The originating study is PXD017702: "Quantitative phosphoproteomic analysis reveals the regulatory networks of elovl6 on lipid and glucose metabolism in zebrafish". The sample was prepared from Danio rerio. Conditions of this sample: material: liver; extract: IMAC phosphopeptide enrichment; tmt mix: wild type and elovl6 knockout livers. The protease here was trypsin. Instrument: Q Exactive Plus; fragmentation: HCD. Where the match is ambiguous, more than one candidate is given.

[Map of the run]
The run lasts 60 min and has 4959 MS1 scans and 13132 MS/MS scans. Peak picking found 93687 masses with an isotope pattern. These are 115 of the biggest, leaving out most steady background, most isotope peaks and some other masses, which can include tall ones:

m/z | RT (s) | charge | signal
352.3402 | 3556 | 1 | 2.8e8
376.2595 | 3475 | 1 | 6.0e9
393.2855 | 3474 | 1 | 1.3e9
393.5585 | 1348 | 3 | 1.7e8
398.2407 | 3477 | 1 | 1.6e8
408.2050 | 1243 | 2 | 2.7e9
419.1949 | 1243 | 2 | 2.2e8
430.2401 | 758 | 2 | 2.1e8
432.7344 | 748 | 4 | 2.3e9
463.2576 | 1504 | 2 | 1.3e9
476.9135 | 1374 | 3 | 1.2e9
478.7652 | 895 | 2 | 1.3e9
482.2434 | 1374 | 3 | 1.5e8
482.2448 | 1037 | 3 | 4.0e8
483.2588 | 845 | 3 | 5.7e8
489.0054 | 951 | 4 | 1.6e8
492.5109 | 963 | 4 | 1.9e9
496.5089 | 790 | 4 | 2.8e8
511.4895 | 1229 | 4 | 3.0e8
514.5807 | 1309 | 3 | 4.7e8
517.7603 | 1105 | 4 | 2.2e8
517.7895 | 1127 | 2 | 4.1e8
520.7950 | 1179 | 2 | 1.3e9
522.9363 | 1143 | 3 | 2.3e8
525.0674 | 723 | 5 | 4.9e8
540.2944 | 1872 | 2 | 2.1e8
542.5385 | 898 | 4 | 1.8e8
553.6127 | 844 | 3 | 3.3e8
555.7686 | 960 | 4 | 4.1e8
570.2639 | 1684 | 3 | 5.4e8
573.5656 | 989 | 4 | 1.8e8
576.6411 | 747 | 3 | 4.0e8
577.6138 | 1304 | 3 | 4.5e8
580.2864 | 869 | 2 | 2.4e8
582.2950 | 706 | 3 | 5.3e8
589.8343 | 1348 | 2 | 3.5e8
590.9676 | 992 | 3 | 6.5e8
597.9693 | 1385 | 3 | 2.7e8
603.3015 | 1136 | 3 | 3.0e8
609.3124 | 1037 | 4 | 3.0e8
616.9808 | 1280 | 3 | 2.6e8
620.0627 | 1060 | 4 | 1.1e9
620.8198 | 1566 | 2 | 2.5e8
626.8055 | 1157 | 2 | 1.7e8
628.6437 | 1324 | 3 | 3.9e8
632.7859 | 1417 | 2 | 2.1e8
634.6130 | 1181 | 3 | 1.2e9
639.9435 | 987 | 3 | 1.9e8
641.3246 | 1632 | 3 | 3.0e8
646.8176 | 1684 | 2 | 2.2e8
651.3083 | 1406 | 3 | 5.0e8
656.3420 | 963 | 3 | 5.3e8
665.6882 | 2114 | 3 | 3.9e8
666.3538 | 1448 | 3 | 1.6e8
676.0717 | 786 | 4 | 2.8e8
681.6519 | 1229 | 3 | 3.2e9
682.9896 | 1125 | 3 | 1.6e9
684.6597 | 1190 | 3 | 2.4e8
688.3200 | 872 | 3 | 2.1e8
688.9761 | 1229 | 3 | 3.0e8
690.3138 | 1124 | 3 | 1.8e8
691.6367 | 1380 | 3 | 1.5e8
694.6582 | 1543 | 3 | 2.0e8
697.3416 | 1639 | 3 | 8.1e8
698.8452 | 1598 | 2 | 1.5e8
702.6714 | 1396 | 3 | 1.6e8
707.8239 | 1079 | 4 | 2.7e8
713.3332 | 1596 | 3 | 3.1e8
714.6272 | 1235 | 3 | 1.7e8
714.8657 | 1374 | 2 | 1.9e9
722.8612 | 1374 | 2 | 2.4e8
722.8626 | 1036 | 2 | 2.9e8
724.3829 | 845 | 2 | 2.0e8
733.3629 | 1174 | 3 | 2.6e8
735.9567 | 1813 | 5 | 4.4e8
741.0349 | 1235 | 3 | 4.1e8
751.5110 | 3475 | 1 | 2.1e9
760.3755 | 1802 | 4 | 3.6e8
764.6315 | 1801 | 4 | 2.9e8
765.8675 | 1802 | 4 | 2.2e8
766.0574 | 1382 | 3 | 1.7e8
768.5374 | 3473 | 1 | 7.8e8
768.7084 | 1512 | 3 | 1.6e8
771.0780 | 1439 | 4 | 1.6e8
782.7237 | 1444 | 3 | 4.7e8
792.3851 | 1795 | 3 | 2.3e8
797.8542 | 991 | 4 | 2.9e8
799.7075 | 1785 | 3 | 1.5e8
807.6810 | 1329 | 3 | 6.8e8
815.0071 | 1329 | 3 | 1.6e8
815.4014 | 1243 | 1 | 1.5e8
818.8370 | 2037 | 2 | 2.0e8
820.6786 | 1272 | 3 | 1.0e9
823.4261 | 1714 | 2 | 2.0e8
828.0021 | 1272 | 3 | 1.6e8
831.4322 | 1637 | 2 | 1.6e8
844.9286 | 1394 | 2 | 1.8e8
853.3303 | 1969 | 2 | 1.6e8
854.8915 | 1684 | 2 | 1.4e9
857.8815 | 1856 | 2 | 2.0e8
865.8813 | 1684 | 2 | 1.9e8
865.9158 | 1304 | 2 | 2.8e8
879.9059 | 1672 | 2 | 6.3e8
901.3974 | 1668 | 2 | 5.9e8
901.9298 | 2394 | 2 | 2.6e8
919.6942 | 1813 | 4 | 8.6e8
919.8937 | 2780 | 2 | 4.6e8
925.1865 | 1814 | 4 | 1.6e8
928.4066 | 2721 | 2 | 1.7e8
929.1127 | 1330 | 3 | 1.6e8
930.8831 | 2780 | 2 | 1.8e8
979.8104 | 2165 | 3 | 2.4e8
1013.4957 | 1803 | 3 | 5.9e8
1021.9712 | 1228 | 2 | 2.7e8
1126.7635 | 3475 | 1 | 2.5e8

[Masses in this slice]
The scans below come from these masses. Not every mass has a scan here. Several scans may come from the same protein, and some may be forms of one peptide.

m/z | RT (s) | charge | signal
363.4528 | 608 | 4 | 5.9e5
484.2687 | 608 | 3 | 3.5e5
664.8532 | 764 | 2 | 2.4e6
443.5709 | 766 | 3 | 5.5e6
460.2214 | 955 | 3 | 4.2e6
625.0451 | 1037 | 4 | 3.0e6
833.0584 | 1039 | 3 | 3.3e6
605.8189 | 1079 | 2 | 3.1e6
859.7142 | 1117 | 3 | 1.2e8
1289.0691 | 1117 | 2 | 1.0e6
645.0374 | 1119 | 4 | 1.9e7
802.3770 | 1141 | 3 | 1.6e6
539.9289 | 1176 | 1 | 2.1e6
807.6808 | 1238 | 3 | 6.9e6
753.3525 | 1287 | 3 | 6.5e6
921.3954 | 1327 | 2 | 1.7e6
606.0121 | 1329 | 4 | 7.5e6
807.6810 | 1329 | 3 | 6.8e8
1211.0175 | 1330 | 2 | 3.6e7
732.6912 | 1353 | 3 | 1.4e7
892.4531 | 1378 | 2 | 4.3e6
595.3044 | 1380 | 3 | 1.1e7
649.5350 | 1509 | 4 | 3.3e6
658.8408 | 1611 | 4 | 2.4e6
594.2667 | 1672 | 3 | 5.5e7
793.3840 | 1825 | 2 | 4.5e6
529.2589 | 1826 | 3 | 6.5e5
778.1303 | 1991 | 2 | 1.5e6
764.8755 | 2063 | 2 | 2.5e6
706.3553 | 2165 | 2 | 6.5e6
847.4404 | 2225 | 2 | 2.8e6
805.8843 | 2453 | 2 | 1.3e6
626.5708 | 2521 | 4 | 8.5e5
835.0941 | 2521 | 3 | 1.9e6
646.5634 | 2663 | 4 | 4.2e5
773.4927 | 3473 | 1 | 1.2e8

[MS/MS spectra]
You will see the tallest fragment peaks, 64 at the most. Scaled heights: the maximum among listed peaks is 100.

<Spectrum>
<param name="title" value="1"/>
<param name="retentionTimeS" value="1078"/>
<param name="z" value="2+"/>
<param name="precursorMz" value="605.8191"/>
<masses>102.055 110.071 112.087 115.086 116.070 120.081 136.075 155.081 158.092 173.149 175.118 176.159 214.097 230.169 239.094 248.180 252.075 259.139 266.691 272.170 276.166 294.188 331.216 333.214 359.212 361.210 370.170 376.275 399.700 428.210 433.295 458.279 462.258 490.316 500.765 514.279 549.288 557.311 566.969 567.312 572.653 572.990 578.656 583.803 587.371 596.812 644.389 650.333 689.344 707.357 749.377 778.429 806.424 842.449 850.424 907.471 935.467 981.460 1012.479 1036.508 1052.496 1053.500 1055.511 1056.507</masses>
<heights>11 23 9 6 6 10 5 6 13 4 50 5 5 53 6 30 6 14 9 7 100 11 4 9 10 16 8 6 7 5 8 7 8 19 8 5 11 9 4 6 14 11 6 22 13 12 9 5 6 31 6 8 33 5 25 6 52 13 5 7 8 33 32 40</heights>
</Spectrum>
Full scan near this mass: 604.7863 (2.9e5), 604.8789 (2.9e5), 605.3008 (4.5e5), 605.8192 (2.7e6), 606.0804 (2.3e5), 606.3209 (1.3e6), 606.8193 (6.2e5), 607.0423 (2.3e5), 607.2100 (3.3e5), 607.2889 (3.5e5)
ID: (+229.16)-MTSTGVETR
Match confidence: near certain
Identified fragments: E immonium 102.055; R-NH3 immonium 112.087; y1-NH3 158.092; y1 175.118; whole tag 230.169; y2-NH3 259.139; y2 276.166; a1 333.214; b1 361.210; b2 462.258; b3 549.288; prec-H2O^2+ 596.812; b4 650.333; b5-H2O 689.344; b5 707.357; y7 749.377; a6 778.429; b6 806.424; y8 850.424; a7 907.471; b7 935.467; b8 1036.508

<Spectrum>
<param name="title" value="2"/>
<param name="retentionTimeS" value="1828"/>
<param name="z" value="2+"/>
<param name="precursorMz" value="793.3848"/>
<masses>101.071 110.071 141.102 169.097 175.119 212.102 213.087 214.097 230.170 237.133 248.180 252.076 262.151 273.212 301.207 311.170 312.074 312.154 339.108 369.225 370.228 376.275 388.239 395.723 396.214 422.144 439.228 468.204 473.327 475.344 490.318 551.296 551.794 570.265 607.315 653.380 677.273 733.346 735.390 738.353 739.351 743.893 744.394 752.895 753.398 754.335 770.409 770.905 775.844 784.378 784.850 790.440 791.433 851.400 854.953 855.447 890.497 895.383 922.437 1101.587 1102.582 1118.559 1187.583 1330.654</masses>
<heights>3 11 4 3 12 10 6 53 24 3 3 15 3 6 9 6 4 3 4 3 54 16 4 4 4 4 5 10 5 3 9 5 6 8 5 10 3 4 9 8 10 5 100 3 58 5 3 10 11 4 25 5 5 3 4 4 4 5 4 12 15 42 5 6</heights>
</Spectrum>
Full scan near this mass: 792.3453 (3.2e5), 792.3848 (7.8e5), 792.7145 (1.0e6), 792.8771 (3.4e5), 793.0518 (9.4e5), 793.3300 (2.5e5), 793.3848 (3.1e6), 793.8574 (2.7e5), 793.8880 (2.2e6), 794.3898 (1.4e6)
ID: (+229.16)-AS(+79.97)PVAC(+57.02)LAASSSR
Match confidence: near certain
Identified fragments: y1 175.119; whole tag 230.170; y2 262.151; a1 273.212; b1 301.207; b2-H3PO4 370.228; b2 468.204; prec-H3PO4^2+ 744.394; prec-H2O^2+ 784.378; y8 851.400; y9 922.437; y11 1118.559; y12-H3PO4 1187.583

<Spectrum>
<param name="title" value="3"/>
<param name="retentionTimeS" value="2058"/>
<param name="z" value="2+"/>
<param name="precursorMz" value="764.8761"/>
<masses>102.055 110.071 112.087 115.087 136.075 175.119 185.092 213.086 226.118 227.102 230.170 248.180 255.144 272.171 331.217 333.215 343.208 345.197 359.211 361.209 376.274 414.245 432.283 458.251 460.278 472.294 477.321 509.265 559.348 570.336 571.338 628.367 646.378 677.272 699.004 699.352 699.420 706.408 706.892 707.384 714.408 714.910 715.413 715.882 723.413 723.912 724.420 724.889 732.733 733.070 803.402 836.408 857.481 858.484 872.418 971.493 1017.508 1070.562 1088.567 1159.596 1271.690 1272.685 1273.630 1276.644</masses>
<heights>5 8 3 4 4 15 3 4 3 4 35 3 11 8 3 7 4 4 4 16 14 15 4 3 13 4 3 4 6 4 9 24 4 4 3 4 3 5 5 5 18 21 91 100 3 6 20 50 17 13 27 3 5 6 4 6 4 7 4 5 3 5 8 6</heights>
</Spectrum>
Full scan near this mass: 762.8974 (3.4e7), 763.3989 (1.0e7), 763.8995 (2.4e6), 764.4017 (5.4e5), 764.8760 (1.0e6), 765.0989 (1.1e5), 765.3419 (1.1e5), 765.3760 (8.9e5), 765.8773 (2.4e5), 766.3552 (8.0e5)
ID: (+229.16)-MVVS(+79.97)PYEAAPR
Match confidence: near certain
Identified fragments: E immonium 102.055; R-NH3 immonium 112.087; Y immonium 136.075; y1 175.119; whole tag 230.170; y2-NH3 255.144; y2 272.171; a1 333.215; y3 343.208; b1 361.209; y4 414.245; a2 432.283; b2 460.278; b3 559.348; b4-H3PO4 628.367; prec-H3PO4^2+ 715.882; y7 803.402; y8-H3PO4 872.418; y9-H3PO4 971.493; y10-H3PO4 1070.562; b8-H3PO4 1088.567; b9-H3PO4 1159.596

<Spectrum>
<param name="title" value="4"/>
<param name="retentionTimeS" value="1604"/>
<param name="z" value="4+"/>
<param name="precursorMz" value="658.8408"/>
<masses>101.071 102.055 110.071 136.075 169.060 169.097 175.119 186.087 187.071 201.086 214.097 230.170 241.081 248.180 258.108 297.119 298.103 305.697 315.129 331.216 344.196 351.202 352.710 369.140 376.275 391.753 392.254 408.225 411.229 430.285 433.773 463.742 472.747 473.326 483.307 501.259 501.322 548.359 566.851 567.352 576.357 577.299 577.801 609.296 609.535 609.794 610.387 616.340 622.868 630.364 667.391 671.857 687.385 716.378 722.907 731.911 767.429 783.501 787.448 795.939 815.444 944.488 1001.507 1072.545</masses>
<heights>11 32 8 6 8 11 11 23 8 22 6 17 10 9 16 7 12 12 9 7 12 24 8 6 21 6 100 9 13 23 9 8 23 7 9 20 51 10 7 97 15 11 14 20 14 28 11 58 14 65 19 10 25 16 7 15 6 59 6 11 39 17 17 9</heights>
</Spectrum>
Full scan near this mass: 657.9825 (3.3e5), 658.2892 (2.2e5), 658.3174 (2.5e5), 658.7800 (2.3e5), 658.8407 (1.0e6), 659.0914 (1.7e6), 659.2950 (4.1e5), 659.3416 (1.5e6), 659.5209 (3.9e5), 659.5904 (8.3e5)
ID: (+229.16)-TVAEGQEGAEAEPAVT(+79.97)PPK(+229.16)GR
Match confidence: near certain
Identified fragments: Q immonium 101.071; E immonium 102.055; int(EG-H2O) 169.060; int(PA) 169.097; y1 175.119; int(GQ) 186.087; int(EG) 187.071; int(AE) 201.086; whole tag 230.170; int(QE) 258.108; int(EGQ-H2O) 297.119; int(EGQ) 315.129; b1 331.216; y5^2+ 392.254; y9^3+ 411.229; b2 430.285; y6-H3PO4^2+ 433.773; a3 473.326; b3-H2O 483.307; b3 501.322; y9-H3PO4^2+ 567.352; y9^2+ 616.340; b4 630.364; y11-H3PO4^2+ 667.391; y10-H2O^2+ 671.857; b5 687.385; y11^2+ 716.378; y12-H3PO4^2+ 731.911; y13-H3PO4^2+ 767.429; y5 783.501; a6 787.448; y14-H3PO4^2+ 795.939; b6 815.444; b7 944.488; b8 1001.507; b9 1072.545

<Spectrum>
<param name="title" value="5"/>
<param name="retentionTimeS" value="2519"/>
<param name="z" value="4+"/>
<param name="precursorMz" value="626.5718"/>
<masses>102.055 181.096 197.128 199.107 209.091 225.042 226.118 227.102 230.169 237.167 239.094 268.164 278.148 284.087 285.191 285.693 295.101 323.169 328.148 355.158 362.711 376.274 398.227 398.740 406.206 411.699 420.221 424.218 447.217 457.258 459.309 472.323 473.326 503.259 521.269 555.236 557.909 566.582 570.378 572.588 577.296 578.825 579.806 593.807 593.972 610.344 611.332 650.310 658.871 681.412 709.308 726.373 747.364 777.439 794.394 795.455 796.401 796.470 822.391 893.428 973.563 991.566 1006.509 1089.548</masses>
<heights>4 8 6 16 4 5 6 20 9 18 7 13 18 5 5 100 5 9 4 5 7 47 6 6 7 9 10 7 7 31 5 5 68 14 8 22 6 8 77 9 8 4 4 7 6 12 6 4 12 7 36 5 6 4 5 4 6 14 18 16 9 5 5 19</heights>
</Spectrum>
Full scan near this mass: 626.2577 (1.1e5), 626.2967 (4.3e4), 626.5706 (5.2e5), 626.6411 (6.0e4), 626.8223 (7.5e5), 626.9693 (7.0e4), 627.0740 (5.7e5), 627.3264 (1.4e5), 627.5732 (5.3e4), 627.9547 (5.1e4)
ID: (+229.16)-GST(+79.97)PGLALT(+79.97)PPPQTPEPPK(+229.16)
Match confidence: likely
Could also be: (+229.16)-GS(+79.97)TPGLALT(+79.97)PPPQTPEPPK(+229.16), long shot
The peaks do not settle the modification site.
Identified fragments (first sequence): E immonium 102.055; int(TP-H2O) 181.096; int(TP) 199.107; int(PE-H2O) 209.091; int(PQ) 226.118; int(PE) 227.102; whole tag 230.169; y2^2+ 237.167; int(PGL) 268.164; y3^2+ 285.693; int(LT(+79.97)) 295.101; int(PPQ) 323.169; int(TPE) 328.148; y1 376.274; y5^2+ 398.740; int(PPPQ) 420.221; int(PPQT) 424.218; b3-H3PO4 457.258; y2 473.326; int(PPPQT) 521.269; b3 555.236; y3 570.378; y9^2+ 610.344; b5-H3PO4 611.332; int(PPQTPE) 650.310; y10^2+ 658.871; y4-H2O 681.412; b5 709.308; a6 794.394; b7-H3PO4 795.455; y5 796.470; b6 822.391; b7 893.428; b8 1006.509; b9-H3PO4 1089.548

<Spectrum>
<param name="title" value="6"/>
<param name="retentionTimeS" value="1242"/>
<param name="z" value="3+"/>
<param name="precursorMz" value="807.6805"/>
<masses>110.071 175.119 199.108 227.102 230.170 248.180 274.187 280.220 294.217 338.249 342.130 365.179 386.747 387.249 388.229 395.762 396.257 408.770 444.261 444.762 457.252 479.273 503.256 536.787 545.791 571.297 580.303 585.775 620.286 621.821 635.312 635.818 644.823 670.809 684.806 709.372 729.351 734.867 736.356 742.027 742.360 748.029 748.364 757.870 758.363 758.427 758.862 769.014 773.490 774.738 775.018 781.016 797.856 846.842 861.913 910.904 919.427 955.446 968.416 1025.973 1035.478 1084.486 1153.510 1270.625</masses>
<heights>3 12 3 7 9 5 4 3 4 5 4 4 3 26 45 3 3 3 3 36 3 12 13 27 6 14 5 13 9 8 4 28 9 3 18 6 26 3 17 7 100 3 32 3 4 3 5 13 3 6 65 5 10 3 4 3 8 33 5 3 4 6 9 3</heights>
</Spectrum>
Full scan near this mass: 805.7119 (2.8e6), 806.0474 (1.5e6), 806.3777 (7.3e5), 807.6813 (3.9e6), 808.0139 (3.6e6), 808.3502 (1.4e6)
ID: (+229.16)-K(+229.16)ADDS(+79.97)DS(+79.97)EPEPEDNVR
Match confidence: near certain
Identified fragments: y1 175.119; int(EP-CO) 199.108; int(EP) 227.102; whole tag 230.170; y2 274.187; b1^2+ 294.217; int(PED) 342.130; y6^2+ 365.179; b3^2+ 387.249; y3 388.229; b4^2+ 444.762; b5-H3PO4^2+ 479.273; y4 503.256; b6-H3PO4^2+ 536.787; b6^2+ 585.775; b7-H3PO4^2+ 620.286; b8-H3PO4^2+ 684.806; y6 729.351; b3 773.490; prec-H3PO4^3+ 775.018; b10-H3PO4^2+ 797.856; b10^2+ 846.842; b12-H3PO4^2+ 910.904; y8 955.446; b13-H3PO4^2+ 968.416; y9 1084.486; b6-NH3 1153.510

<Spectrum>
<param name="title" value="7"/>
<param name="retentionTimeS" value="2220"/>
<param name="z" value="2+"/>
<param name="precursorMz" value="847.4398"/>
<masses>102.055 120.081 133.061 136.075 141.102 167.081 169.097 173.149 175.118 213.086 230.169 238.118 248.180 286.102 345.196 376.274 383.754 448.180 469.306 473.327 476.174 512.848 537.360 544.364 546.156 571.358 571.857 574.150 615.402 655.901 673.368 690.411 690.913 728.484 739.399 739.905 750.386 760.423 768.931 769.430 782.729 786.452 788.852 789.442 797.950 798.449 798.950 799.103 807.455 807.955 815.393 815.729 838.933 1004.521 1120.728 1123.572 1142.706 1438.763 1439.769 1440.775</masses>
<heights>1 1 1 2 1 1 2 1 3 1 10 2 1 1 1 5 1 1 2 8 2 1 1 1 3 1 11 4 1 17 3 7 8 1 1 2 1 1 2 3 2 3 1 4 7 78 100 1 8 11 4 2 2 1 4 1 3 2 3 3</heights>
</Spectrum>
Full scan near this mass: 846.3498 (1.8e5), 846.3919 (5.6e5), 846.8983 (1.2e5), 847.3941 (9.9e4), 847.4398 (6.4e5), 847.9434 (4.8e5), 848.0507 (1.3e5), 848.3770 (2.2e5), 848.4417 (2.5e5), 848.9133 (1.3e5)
ID: no peptide assigned

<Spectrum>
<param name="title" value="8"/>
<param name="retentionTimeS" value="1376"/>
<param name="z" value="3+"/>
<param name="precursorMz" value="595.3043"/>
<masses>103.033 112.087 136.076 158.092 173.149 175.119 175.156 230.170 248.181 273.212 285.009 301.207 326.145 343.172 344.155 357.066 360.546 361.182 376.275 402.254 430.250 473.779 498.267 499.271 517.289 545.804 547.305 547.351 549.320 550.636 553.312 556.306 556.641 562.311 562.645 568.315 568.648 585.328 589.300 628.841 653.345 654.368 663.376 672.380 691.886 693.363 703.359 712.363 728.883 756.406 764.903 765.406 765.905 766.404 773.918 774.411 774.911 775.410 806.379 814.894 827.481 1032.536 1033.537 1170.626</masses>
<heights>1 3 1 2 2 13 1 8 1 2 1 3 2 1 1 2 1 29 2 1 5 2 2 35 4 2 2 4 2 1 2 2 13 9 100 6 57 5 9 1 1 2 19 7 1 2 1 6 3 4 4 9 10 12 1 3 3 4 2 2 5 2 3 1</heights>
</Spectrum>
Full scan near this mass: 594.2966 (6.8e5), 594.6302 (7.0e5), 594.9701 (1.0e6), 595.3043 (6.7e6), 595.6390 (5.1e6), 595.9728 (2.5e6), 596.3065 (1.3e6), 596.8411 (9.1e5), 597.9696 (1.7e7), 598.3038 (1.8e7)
ID: (+229.16)-AES(+79.97)PGSK(+229.16)LDGER
Match confidence: near certain
Identified fragments: R-NH3 immonium 112.087; y1-NH3 158.092; y1 175.119; whole tag 230.170; a1 273.212; b1 301.207; y3-H2O 343.172; y3-NH3 344.155; y3 361.182; a2 402.254; b2 430.250; y6^2+ 473.779; b3-H3PO4 499.271; y8^2+ 545.804; b7-H3PO4^2+ 549.320; prec-H3PO4^3+ 562.645; y9-H2O^2+ 585.328; y10-H3PO4^2+ 628.841; b5-H3PO4 653.345; b9-H3PO4^2+ 663.376; b10-H3PO4^2+ 691.886; y11-H3PO4^2+ 693.363; b9-H2O^2+ 703.359; b9^2+ 712.363; b11-H3PO4^2+ 756.406; int(PGSK(+229.16)LD) 827.481; y9-NH3 1170.626

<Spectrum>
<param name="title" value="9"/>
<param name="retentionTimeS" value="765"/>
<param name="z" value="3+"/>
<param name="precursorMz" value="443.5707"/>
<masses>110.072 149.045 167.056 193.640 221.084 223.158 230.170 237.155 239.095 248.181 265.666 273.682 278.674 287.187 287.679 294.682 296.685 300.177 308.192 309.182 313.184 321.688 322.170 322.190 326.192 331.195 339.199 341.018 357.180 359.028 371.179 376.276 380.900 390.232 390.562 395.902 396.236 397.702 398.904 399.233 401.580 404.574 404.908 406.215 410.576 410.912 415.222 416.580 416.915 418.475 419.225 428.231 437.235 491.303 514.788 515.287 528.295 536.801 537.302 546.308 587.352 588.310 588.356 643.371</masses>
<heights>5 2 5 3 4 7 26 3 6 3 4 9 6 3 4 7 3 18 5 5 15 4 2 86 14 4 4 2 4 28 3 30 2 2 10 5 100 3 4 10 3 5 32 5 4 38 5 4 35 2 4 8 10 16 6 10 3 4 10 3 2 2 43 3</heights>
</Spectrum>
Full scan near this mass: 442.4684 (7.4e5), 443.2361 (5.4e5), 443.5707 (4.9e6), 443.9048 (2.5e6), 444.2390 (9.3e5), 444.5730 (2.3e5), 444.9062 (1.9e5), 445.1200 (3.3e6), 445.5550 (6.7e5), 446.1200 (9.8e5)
ID: (+229.16)-RSTS(+79.97)PDK(+229.16)
Match confidence: very likely
Could also be: (+229.16)-RST(+79.97)SPDK(+229.16), long shot
The peaks do not settle the modification site.
Identified fragments (first sequence): b1^2+ 193.640; whole tag 230.170; b2^2+ 237.155; b3-H2O^2+ 278.674; b3^2+ 287.679; y3^2+ 294.682; b4-H3PO4^2+ 322.190; b4^2+ 371.179; y1 376.276; prec-H3PO4^3+ 410.912; b6-H3PO4^2+ 428.231; y2 491.303; y3 588.356; b4-H3PO4 643.371

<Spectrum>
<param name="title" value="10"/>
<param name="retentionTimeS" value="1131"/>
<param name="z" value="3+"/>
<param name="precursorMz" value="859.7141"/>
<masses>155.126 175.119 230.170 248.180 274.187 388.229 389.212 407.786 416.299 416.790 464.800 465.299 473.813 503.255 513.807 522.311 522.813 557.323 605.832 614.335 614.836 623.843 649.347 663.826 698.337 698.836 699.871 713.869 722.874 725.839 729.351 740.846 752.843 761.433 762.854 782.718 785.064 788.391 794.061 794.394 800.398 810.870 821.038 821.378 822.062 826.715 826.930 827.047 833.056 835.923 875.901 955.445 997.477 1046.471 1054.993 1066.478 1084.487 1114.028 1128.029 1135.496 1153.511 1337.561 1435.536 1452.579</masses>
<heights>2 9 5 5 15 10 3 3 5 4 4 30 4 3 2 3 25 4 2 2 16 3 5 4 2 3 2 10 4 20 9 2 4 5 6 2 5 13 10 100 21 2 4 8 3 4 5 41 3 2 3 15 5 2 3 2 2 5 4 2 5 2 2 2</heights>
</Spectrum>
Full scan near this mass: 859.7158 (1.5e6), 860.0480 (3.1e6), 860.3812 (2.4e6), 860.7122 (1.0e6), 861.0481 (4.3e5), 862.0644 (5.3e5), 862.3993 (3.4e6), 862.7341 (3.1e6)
Compared with scan 6, this peptide measures about 156.10 Da heavier. The peaks in common include scan 6's y1, y2, y3, y4, y6, y8 and y9. Moved by the same mass, divided by the ion's charge: scan 6's b3^2+ to 465.299 (b4^2+ here), b4^2+ to 522.813 (b5^2+ here), b6^2+ to 663.826 (b7^2+ here).
ID: (+229.16)-RK(+229.16)ADDS(+79.97)DS(+79.97)EPEPEDNVR
Match confidence: near certain
Identified fragments: y1 175.119; whole tag 230.170; y2 274.187; y3 388.229; b3^2+ 407.786; b4^2+ 465.299; y4 503.255; b5-H2O^2+ 513.807; b5^2+ 522.813; b6-H3PO4^2+ 557.323; b7-H3PO4^2+ 614.836; b7^2+ 663.826; b8-H3PO4^2+ 698.337; b8-H3PO4^2+ iso1 698.836; y6 729.351; b9-H3PO4^2+ 762.854; prec-H3PO4^3+ 827.047; b11-H3PO4^2+ 875.901; y8 955.445; b14-H3PO4^2+ 1046.471; y9-H2O 1066.478; y9 1084.487; y10-H3PO4 1153.511; y12-H3PO4 1435.536

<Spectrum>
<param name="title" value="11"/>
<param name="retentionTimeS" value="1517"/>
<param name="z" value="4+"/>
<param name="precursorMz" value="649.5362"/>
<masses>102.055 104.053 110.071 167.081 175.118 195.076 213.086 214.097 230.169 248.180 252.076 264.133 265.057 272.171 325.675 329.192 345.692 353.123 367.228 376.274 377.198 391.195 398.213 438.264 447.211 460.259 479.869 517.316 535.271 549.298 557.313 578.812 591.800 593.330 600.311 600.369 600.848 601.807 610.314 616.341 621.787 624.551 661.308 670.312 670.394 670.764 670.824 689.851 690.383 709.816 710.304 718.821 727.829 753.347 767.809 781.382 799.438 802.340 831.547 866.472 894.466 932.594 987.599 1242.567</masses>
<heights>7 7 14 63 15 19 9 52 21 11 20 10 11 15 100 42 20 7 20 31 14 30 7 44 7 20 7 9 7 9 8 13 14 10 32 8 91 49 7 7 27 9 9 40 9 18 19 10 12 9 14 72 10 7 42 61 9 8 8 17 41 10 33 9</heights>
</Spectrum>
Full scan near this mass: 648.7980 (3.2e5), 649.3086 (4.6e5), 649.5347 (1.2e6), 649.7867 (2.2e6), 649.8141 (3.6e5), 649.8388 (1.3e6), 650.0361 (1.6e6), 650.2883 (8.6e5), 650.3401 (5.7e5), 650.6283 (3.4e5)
ID: (+229.16)-HAPDMLPS(+79.97)PPGSNQHSHS(+79.97)PGR
Match confidence: very likely
Identified fragments: M immonium 104.053; H immonium 110.071; y1 175.118; whole tag 230.169; b4^2+ 325.675; y3 329.192; b1 367.228; b5^2+ 391.195; y4-H3PO4 398.213; b2 438.264; y13^3+ 479.869; y5-H3PO4 535.271; y12-H3PO4^2+ 621.787; y13-H3PO4^2+ 670.312; b5 781.382; y15-H3PO4^2+ 802.340; a6 866.472; b6 894.466; y12-H3PO4 1242.567

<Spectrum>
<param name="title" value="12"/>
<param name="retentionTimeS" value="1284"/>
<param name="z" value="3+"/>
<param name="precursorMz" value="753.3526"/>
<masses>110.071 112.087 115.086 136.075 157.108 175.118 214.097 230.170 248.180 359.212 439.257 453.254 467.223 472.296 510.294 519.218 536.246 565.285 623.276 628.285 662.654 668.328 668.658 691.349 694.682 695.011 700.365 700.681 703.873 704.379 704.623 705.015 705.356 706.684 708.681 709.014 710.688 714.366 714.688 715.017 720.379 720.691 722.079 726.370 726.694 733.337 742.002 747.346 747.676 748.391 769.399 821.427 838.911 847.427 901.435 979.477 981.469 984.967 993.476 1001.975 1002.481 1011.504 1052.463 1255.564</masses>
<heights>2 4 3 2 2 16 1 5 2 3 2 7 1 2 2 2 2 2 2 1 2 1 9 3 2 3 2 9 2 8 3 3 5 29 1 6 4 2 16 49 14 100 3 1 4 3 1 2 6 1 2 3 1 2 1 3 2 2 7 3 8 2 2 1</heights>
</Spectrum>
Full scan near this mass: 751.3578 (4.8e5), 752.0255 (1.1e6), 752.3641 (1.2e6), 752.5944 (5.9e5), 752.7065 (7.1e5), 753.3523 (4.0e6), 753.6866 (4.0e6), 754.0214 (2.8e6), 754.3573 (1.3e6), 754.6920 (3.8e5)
ID: (+229.16)-ELYNRPSYERSS(+79.97)YER
Match confidence: likely
Could also be: (+229.16)-ELYNRPSYERS(+79.97)SYER, long shot
The peaks do not settle the modification site.
Identified fragments (first sequence): R-NH3 immonium 112.087; Y immonium 136.075; y1-H2O 157.108; y1 175.118; whole tag 230.170; b1 359.212; b5^2+ 453.254; y3 467.223; b2 472.296; y4-H3PO4 536.246; y5-H3PO4 623.276; y10-H3PO4^2+ 628.285; b9^2+ 691.349; prec-H3PO4^3+ 720.691; prec-H2O^3+ 747.346; prec-NH3^3+ 747.676; b10^2+ 769.399; b12-H3PO4^2+ 847.427; y14-H3PO4^2+ 901.435; b14-H3PO4^2+ 993.476; y10-H3PO4 1255.564

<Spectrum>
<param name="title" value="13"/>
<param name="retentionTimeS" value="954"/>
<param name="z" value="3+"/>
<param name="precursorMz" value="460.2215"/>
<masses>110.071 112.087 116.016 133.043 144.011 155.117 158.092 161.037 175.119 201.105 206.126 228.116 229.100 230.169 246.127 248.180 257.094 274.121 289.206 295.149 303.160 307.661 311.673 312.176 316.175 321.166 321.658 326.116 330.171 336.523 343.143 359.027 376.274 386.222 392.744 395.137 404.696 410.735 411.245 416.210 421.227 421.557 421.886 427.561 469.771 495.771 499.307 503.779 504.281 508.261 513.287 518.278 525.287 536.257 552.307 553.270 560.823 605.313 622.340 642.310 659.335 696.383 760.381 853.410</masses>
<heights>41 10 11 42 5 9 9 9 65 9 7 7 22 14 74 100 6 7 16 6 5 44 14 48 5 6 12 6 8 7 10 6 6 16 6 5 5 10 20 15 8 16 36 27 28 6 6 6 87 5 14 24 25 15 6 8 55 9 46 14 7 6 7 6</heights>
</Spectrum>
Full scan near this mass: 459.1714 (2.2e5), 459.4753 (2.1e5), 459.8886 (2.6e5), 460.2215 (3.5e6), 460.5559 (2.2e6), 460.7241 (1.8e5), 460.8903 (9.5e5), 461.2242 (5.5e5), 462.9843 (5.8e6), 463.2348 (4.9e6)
ID: (+229.16)-C(+57.02)LSS(+79.97)PNVHR
Match confidence: likely
Could also be: (+229.16)-C(+57.02)LS(+79.97)SPNVHR, long shot
The peaks do not settle the modification site.
Identified fragments (first sequence): H immonium 110.071; R-NH3 immonium 112.087; C(cam) immonium 133.043; y1-NH3 158.092; y1 175.119; y3^2+ 206.126; whole tag 230.169; y2-NH3 295.149; y5-NH3^2+ 303.160; y5^2+ 311.673; y2 312.176; y3 411.245; prec-H3PO4^3+ 427.561; y4-NH3 508.261; y4 525.287; y5-NH3 605.313; y5 622.340; b4-H3PO4 659.335

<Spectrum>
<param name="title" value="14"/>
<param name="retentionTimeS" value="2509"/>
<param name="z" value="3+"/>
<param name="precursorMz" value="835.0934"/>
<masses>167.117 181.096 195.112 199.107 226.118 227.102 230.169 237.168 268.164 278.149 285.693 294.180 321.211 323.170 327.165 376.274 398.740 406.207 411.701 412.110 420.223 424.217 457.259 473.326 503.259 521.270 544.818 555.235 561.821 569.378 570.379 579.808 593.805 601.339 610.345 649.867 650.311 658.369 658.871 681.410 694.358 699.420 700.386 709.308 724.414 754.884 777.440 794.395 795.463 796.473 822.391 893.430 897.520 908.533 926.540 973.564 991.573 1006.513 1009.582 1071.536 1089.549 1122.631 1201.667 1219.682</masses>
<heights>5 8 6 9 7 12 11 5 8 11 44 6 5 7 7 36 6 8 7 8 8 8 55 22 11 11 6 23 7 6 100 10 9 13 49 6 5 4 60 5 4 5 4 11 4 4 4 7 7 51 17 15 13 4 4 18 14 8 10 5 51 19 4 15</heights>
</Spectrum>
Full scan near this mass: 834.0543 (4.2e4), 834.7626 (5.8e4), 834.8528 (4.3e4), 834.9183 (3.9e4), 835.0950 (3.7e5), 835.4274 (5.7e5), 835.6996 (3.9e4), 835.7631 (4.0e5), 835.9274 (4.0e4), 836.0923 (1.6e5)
ID: (+229.16)-GST(+79.97)PGLALT(+79.97)PPPQTPEPPK(+229.16)
Match confidence: likely
Could also be: (+229.16)-GS(+79.97)TPGLALT(+79.97)PPPQTPEPPK(+229.16), long shot
The peaks do not settle the modification site.
Identified fragments (first sequence): int(PP-CO) 167.117; int(TP-H2O) 181.096; int(PP) 195.112; int(TP) 199.107; int(PQ) 226.118; int(PE) 227.102; whole tag 230.169; y2^2+ 237.168; int(PGL) 268.164; y3^2+ 285.693; int(PPQ) 323.170; int(PQT) 327.165; y1 376.274; y5^2+ 398.740; int(PPPQ) 420.223; int(PPQT) 424.217; b3-H3PO4 457.259; y2 473.326; int(PPPQT) 521.270; b3 555.235; y8^2+ 561.821; y3 570.379; y9-H2O^2+ 601.339; y9^2+ 610.345; y10-H2O^2+ 649.867; int(PPQTPE) 650.311; y10^2+ 658.871; y4-H2O 681.410; y4 699.420; y11-H3PO4^2+ 700.386; b5 709.308; b6-H3PO4 724.414; a6 794.395; y5 796.473; b6 822.391; b7 893.430; y6 897.520; b8-H3PO4 908.533; b8 1006.513; b9-H3PO4 1089.549; y8 1122.631; y9-H2O 1201.667; y9 1219.682

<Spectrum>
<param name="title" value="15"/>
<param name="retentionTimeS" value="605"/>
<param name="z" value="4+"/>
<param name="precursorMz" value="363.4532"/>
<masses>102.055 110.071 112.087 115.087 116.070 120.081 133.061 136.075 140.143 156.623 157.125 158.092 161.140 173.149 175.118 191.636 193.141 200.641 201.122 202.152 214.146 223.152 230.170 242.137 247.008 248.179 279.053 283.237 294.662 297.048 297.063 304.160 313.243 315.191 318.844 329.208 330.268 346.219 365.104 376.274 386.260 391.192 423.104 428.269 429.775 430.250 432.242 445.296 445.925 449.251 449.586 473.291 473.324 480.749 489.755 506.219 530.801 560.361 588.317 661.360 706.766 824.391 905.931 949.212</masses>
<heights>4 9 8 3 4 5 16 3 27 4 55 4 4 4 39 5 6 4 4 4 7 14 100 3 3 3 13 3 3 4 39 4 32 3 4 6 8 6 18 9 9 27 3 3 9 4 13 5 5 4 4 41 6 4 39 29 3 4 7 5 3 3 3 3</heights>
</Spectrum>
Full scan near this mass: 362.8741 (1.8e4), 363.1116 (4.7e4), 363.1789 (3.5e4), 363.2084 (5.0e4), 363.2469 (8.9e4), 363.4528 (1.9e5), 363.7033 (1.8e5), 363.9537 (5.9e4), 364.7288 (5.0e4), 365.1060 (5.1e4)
ID: DK(+229.16)DK(+229.16)DSER
Match confidence: near certain
Identified fragments: E immonium 102.055; R-NH3 immonium 112.087; y1-NH3 158.092; y1 175.118; whole tag 230.170; b3^2+ 294.662; y2 304.160; y3 391.192; y5^2+ 432.242; a2 445.296; y7^3+ 445.925; b2 473.291; y6-H2O^2+ 480.749; y6^2+ 489.755; y4 506.219; b5^2+ 530.801; b3 588.317

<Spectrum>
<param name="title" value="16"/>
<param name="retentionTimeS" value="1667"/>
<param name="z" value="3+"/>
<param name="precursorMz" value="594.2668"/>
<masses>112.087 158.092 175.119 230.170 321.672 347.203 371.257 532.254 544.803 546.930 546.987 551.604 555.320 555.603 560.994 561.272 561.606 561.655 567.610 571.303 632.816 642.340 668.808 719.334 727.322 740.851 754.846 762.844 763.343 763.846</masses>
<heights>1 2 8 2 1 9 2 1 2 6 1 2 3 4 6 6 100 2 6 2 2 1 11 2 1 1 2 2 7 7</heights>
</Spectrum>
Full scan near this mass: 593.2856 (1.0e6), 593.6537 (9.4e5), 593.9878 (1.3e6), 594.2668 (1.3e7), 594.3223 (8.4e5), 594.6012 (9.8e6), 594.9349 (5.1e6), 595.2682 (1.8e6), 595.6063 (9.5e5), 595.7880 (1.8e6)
ID: no reliable match

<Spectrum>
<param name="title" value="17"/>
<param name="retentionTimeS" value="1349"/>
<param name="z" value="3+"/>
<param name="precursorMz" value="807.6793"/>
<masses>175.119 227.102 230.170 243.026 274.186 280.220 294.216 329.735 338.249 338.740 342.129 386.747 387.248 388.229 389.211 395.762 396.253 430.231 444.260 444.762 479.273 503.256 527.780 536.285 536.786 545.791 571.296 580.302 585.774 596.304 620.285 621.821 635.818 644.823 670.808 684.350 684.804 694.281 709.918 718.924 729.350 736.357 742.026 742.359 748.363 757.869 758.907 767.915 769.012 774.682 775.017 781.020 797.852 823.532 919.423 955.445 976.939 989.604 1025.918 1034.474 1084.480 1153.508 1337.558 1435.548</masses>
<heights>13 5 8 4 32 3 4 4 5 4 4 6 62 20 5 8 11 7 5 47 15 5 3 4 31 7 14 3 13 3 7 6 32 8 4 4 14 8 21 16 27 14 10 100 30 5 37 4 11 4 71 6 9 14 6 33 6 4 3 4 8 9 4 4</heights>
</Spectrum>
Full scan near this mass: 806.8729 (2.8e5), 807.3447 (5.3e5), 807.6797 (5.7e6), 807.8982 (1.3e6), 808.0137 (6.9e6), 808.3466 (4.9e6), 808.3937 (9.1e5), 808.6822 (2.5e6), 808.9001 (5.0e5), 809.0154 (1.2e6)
The same precursor as scan 6, but 2 min later. Recurring here: scan 6's b6^2+, y1, y2, y3, y4, y6, y8 and y9.
ID: (+229.16)-K(+229.16)ADDS(+79.97)DS(+79.97)EPEPEDNVR
Match confidence: near certain
Identified fragments: y1 175.119; int(EP) 227.102; whole tag 230.170; y2 274.186; b1^2+ 294.216; b2^2+ 329.735; int(PED) 342.129; b3^2+ 387.248; y3 388.229; b4^2+ 444.762; b5-H3PO4^2+ 479.273; y4 503.256; b6-H3PO4^2+ 536.786; b6^2+ 585.774; b7-H3PO4^2+ 620.285; b8-H3PO4^2+ 684.804; y6 729.350; prec-H3PO4^3+ 775.017; b10-H3PO4^2+ 797.852; y8 955.445; y9 1084.480; b6-NH3 1153.508

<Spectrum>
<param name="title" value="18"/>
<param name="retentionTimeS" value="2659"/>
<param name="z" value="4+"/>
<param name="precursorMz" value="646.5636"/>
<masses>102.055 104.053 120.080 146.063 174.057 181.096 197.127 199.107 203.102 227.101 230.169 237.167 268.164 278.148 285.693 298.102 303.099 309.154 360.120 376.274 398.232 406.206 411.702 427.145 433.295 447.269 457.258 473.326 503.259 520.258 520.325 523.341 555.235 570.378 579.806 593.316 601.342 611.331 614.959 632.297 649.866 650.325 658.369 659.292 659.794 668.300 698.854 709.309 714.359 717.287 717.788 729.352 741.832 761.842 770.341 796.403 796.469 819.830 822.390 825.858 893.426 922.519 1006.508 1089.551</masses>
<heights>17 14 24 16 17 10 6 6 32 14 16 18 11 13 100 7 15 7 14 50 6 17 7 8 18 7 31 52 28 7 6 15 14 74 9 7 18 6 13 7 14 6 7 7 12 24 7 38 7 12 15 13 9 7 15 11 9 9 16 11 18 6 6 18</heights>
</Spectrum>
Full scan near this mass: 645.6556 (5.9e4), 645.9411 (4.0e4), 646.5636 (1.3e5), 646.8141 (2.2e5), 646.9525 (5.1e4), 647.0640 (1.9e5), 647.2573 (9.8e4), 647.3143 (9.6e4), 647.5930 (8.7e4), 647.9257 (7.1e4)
ID: (+229.16)-GST(+79.97)PGLALT(+79.97)PPPQT(+79.97)PEPPK(+229.16)
Match confidence: likely
Could also be: (+229.16)-GS(+79.97)TPGLALT(+79.97)PPPQT(+79.97)PEPPK(+229.16), long shot
The peaks do not settle the modification site.
Identified fragments (first sequence): E immonium 102.055; int(PE-CO) 199.107; int(PE) 227.101; whole tag 230.169; y2^2+ 237.167; int(PGL) 268.164; y3^2+ 285.693; y1 376.274; b3-H3PO4 457.258; y2 473.326; b3 555.235; y3 570.378; y9-H3PO4^2+ 601.342; b5-H3PO4 611.331; y10-H3PO4^2+ 649.866; y9^2+ 650.325; y10^2+ 698.854; b5 709.309; y5 796.469; b6 822.390; b7 893.426; b8 1006.508; b9-H3PO4 1089.551

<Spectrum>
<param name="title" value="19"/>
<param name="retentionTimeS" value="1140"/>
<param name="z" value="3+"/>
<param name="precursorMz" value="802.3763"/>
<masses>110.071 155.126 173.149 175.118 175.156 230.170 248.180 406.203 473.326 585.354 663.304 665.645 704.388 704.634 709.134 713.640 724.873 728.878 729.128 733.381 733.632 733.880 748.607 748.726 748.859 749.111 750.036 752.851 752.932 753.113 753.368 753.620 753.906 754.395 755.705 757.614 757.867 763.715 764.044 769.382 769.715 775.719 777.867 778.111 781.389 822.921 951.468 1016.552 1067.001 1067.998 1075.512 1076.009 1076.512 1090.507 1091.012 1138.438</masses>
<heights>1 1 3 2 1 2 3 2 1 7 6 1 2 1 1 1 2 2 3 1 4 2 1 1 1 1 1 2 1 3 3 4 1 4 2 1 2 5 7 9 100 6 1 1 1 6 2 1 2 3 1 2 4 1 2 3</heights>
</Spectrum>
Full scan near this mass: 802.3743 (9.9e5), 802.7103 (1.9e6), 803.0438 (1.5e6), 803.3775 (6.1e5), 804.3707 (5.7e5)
ID: (+229.16)-S(+79.97)K(+229.16)ERLDAEC(+57.02)DAGEGSSR
Match confidence: very likely
Identified fragments: y1 175.118; whole tag 230.170; y4 406.203; b6-H3PO4^2+ 585.354; y7 663.304; prec-H3PO4^3+ 769.715; b10-H3PO4^2+ 822.921; b13-H3PO4^2+ 951.468; b16-H3PO4^2+ 1067.001; y11 1138.438

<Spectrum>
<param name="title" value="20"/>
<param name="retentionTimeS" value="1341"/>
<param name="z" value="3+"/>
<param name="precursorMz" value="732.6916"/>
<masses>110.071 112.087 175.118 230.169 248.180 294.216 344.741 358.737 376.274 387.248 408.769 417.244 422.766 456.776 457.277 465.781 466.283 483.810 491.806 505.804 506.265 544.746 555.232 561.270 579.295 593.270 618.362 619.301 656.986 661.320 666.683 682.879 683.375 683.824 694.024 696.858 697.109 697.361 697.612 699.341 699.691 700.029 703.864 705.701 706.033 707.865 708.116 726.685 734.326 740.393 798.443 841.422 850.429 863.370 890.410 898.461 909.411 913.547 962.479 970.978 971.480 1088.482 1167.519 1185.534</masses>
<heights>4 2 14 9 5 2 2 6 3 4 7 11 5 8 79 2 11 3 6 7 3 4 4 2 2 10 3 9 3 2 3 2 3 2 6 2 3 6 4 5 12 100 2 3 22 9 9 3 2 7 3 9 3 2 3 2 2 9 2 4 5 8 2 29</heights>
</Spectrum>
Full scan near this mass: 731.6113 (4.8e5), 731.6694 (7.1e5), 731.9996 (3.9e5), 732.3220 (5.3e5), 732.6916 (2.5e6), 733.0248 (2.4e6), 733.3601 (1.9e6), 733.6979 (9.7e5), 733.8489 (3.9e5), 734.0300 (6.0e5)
ID: (+229.16)-K(+229.16)EGAS(+79.97)PPQEDSDLER
Match confidence: near certain
Identified fragments: R-NH3 immonium 112.087; y1 175.118; whole tag 230.169; b1^2+ 294.216; b2^2+ 358.737; b3^2+ 387.248; y3 417.244; b4^2+ 422.766; b5-H3PO4^2+ 457.277; b6-H3PO4^2+ 505.804; b5^2+ 506.265; y9^2+ 544.746; y10^2+ 593.270; b8-H3PO4^2+ 618.362; y5 619.301; b9-H3PO4^2+ 682.879; b9-H3PO4^2+ iso1 683.375; prec-H3PO4^3+ 700.029; prec-H2O^3+ 726.685; y6 734.326; b10-H3PO4^2+ 740.393; b12-H3PO4^2+ 841.422; y7 863.370; b12^2+ 890.410; b5-H3PO4 913.547; b14-H3PO4^2+ 962.479; y9 1088.482; y10-H2O 1167.519; y10 1185.534

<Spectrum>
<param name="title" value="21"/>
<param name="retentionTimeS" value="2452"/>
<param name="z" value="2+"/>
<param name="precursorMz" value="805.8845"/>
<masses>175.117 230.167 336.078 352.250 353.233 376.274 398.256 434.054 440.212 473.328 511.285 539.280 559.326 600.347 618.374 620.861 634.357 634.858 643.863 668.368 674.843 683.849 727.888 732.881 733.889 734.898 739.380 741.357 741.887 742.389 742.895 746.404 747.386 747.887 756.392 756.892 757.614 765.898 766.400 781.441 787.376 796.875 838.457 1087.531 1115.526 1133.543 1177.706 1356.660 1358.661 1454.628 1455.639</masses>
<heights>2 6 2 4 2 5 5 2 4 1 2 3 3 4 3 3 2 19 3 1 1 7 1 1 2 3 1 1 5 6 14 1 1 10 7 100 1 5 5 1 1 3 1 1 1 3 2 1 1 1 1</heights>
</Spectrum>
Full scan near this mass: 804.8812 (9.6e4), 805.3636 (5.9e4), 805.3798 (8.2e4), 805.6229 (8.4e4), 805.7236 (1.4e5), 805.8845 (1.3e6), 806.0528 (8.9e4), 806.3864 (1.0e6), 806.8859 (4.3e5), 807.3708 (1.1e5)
ID: (+229.16)-S(+79.97)NDFGYGGQK(+229.16)
Match confidence: toss-up
Identified fragments: y1 376.274; y4 618.374; prec-H3PO4^2+ 756.892; y5 781.441; prec-H2O^2+ 796.875; y6 838.457

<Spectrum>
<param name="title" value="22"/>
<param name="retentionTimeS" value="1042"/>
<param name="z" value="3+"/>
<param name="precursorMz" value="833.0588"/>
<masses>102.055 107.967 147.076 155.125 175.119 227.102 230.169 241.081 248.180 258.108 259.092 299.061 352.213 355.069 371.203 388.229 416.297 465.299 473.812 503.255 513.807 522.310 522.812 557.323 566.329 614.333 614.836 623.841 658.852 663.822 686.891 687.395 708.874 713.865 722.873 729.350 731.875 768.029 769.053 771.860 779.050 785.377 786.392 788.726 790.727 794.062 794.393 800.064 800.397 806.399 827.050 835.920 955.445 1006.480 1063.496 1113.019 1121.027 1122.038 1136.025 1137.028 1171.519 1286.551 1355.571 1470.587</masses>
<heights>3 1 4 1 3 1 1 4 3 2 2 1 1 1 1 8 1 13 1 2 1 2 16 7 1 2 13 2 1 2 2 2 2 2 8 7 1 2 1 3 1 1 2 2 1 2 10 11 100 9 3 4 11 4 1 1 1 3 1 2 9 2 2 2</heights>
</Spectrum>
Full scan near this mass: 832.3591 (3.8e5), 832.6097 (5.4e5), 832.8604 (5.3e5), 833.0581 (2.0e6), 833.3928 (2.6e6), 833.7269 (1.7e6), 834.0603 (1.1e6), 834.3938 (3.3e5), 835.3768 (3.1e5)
Compared with scan 10, the neutral mass is about 79.97 Da lighter. The peaks in common include that scan's b4^2+, b5^2+, b7^2+, y1, y3, y4, y6 and y8.
ID: (+229.16)-RK(+229.16)ADDS(+79.97)DSEPEPEDNVR
Match confidence: near certain
Identified fragments: E immonium 102.055; y1 175.119; int(EP) 227.102; whole tag 230.169; y3-NH3 371.203; y3 388.229; b4^2+ 465.299; y4 503.255; b5-H2O^2+ 513.807; b5^2+ 522.812; b6-H3PO4^2+ 557.323; b7-H3PO4^2+ 614.836; b7^2+ 663.822; b9-H3PO4^2+ 722.873; y6 729.350; b9^2+ 771.860; prec-H3PO4^3+ 800.397; prec-H2O^3+ 827.050; b11-H3PO4^2+ 835.920; y8 955.445; b14-H3PO4^2+ 1006.480; b15-H3PO4^2+ 1063.496; y10 1171.519; y11 1286.551; y12-H3PO4 1355.571; y13-H3PO4 1470.587

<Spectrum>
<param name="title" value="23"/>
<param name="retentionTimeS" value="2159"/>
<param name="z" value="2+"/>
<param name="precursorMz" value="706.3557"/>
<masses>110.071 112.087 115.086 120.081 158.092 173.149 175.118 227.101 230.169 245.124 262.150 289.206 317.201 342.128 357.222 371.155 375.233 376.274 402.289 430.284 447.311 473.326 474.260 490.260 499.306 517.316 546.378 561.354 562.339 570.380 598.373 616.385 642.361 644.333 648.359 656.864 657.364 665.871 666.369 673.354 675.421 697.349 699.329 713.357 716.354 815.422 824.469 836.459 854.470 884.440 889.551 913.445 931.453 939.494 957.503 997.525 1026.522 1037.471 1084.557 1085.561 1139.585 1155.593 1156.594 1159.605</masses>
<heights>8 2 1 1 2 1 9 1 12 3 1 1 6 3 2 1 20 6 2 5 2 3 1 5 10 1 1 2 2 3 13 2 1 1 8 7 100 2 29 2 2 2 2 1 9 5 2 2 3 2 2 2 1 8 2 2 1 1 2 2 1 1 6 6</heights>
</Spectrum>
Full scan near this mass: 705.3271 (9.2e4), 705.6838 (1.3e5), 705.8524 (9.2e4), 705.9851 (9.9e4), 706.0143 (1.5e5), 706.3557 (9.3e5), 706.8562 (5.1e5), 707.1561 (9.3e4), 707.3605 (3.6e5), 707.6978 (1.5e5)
ID: (+229.16)-SLS(+79.97)VPEDLSR
Match confidence: near certain
Identified fragments: R-NH3 immonium 112.087; y1-NH3 158.092; y1 175.118; int(PE) 227.101; whole tag 230.169; y2-NH3 245.124; y2 262.150; a1 289.206; b1 317.201; int(PED) 342.128; y3-H2O 357.222; y3 375.233; a2 402.289; b2 430.284; y4 490.260; b3-H3PO4 499.306; b4-H3PO4 598.373; prec-H3PO4^2+ 657.364; prec-H2O^2+ 697.349; y6-NH3 699.329; y6 716.354; y7 815.422; b6-H3PO4 824.469; y8-H3PO4 884.440; b7-H3PO4 939.494; y9-H3PO4 997.525; b7 1037.471

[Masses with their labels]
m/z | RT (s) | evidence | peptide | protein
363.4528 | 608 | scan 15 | DK(+229.16)DK(+229.16)DSER | arhgap12a
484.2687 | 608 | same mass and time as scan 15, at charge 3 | DK(+229.16)DK(+229.16)DSER | arhgap12a
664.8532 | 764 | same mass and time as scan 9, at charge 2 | (+229.16)-RSTS(+79.97)PDK(+229.16) (site uncertain) | ccdc6a
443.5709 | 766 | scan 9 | (+229.16)-RSTS(+79.97)PDK(+229.16) (site uncertain) | ccdc6a
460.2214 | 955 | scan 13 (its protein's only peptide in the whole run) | (+229.16)-C(+57.02)LSS(+79.97)PNVHR (site uncertain) | kif13bb (rests on one peptide)
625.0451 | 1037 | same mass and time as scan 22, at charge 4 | (+229.16)-RK(+229.16)ADDS(+79.97)DSEPEPEDNVR | xrn2
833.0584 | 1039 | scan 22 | (+229.16)-RK(+229.16)ADDS(+79.97)DSEPEPEDNVR | xrn2
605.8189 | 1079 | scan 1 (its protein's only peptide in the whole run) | (+229.16)-MTSTGVETR | rps6ka4 (rests on one peptide)
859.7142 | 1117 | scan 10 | (+229.16)-RK(+229.16)ADDS(+79.97)DS(+79.97)EPEPEDNVR | xrn2
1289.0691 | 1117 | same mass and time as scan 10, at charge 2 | (+229.16)-RK(+229.16)ADDS(+79.97)DS(+79.97)EPEPEDNVR | xrn2
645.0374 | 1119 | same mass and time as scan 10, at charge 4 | (+229.16)-RK(+229.16)ADDS(+79.97)DS(+79.97)EPEPEDNVR | xrn2
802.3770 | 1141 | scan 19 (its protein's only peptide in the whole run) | (+229.16)-S(+79.97)K(+229.16)ERLDAEC(+57.02)DAGEGSSR | tmem169b (rests on one peptide)
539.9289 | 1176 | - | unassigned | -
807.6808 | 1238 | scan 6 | (+229.16)-K(+229.16)ADDS(+79.97)DS(+79.97)EPEPEDNVR | xrn2
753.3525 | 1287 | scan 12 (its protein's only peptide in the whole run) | (+229.16)-ELYNRPSYERSS(+79.97)YER (site uncertain) | ylpm1 (rests on one peptide)
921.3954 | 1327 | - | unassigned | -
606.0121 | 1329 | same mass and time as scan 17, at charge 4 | (+229.16)-K(+229.16)ADDS(+79.97)DS(+79.97)EPEPEDNVR | xrn2
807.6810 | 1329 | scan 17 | (+229.16)-K(+229.16)ADDS(+79.97)DS(+79.97)EPEPEDNVR | xrn2
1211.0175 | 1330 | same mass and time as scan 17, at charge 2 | (+229.16)-K(+229.16)ADDS(+79.97)DS(+79.97)EPEPEDNVR | xrn2
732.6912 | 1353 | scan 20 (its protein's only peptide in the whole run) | (+229.16)-K(+229.16)EGAS(+79.97)PPQEDSDLER | dync1i2b (rests on one peptide)
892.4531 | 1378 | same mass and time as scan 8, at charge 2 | (+229.16)-AES(+79.97)PGSK(+229.16)LDGER | arhgap12a
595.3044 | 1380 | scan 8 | (+229.16)-AES(+79.97)PGSK(+229.16)LDGER | arhgap12a
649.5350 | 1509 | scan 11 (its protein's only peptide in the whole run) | (+229.16)-HAPDMLPS(+79.97)PPGSNQHSHS(+79.97)PGR | znf384b (rests on one peptide)
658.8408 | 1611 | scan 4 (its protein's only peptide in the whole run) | (+229.16)-TVAEGQEGAEAEPAVT(+79.97)PPK(+229.16)GR | cavin4a (rests on one peptide)
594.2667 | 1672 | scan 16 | unassigned | -
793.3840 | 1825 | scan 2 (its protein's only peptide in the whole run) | (+229.16)-AS(+79.97)PVAC(+57.02)LAASSSR | cdk12 (rests on one peptide)
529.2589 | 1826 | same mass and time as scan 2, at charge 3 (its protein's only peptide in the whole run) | (+229.16)-AS(+79.97)PVAC(+57.02)LAASSSR | cdk12 (rests on one peptide)
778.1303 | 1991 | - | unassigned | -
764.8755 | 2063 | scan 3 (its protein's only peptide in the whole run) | (+229.16)-MVVS(+79.97)PYEAAPR | Lethal(3)malignant brain tumor-like protein 4 isoform X1 (A0AC58IT04) (rests on one peptide)
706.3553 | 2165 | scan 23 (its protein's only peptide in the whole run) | (+229.16)-SLS(+79.97)VPEDLSR | fam53c (rests on one peptide)
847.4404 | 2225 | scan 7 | unassigned | -
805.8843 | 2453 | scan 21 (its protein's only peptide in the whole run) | (+229.16)-S(+79.97)NDFGYGGQK(+229.16) (only a guess) | fubp1, if the peptide is right (rests on one peptide)
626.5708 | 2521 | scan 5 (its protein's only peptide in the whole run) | (+229.16)-GST(+79.97)PGLALT(+79.97)PPPQTPEPPK(+229.16) (site uncertain) | g3bp2b (rests on one peptide)
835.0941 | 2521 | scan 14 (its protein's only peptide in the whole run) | (+229.16)-GST(+79.97)PGLALT(+79.97)PPPQTPEPPK(+229.16) (site uncertain) | g3bp2b (rests on one peptide)
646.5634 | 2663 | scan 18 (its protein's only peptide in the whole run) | (+229.16)-GST(+79.97)PGLALT(+79.97)PPPQT(+79.97)PEPPK(+229.16) (site uncertain) | g3bp2b (rests on one peptide)
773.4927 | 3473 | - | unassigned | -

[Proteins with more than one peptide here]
- Scans 6, 10, 17 and 22: 2 peptides of 5'-3' exoribonuclease (xrn2, A0A0R4ISJ3). These scans cover residues 502-518 of its 952 residues.
- Scans 8 and 15: 2 peptides of Rho GTPase-activating protein 12a isoform X1 (arhgap12a, A0A8M9QA49). These scans cover residues 150-169 of its 853 residues.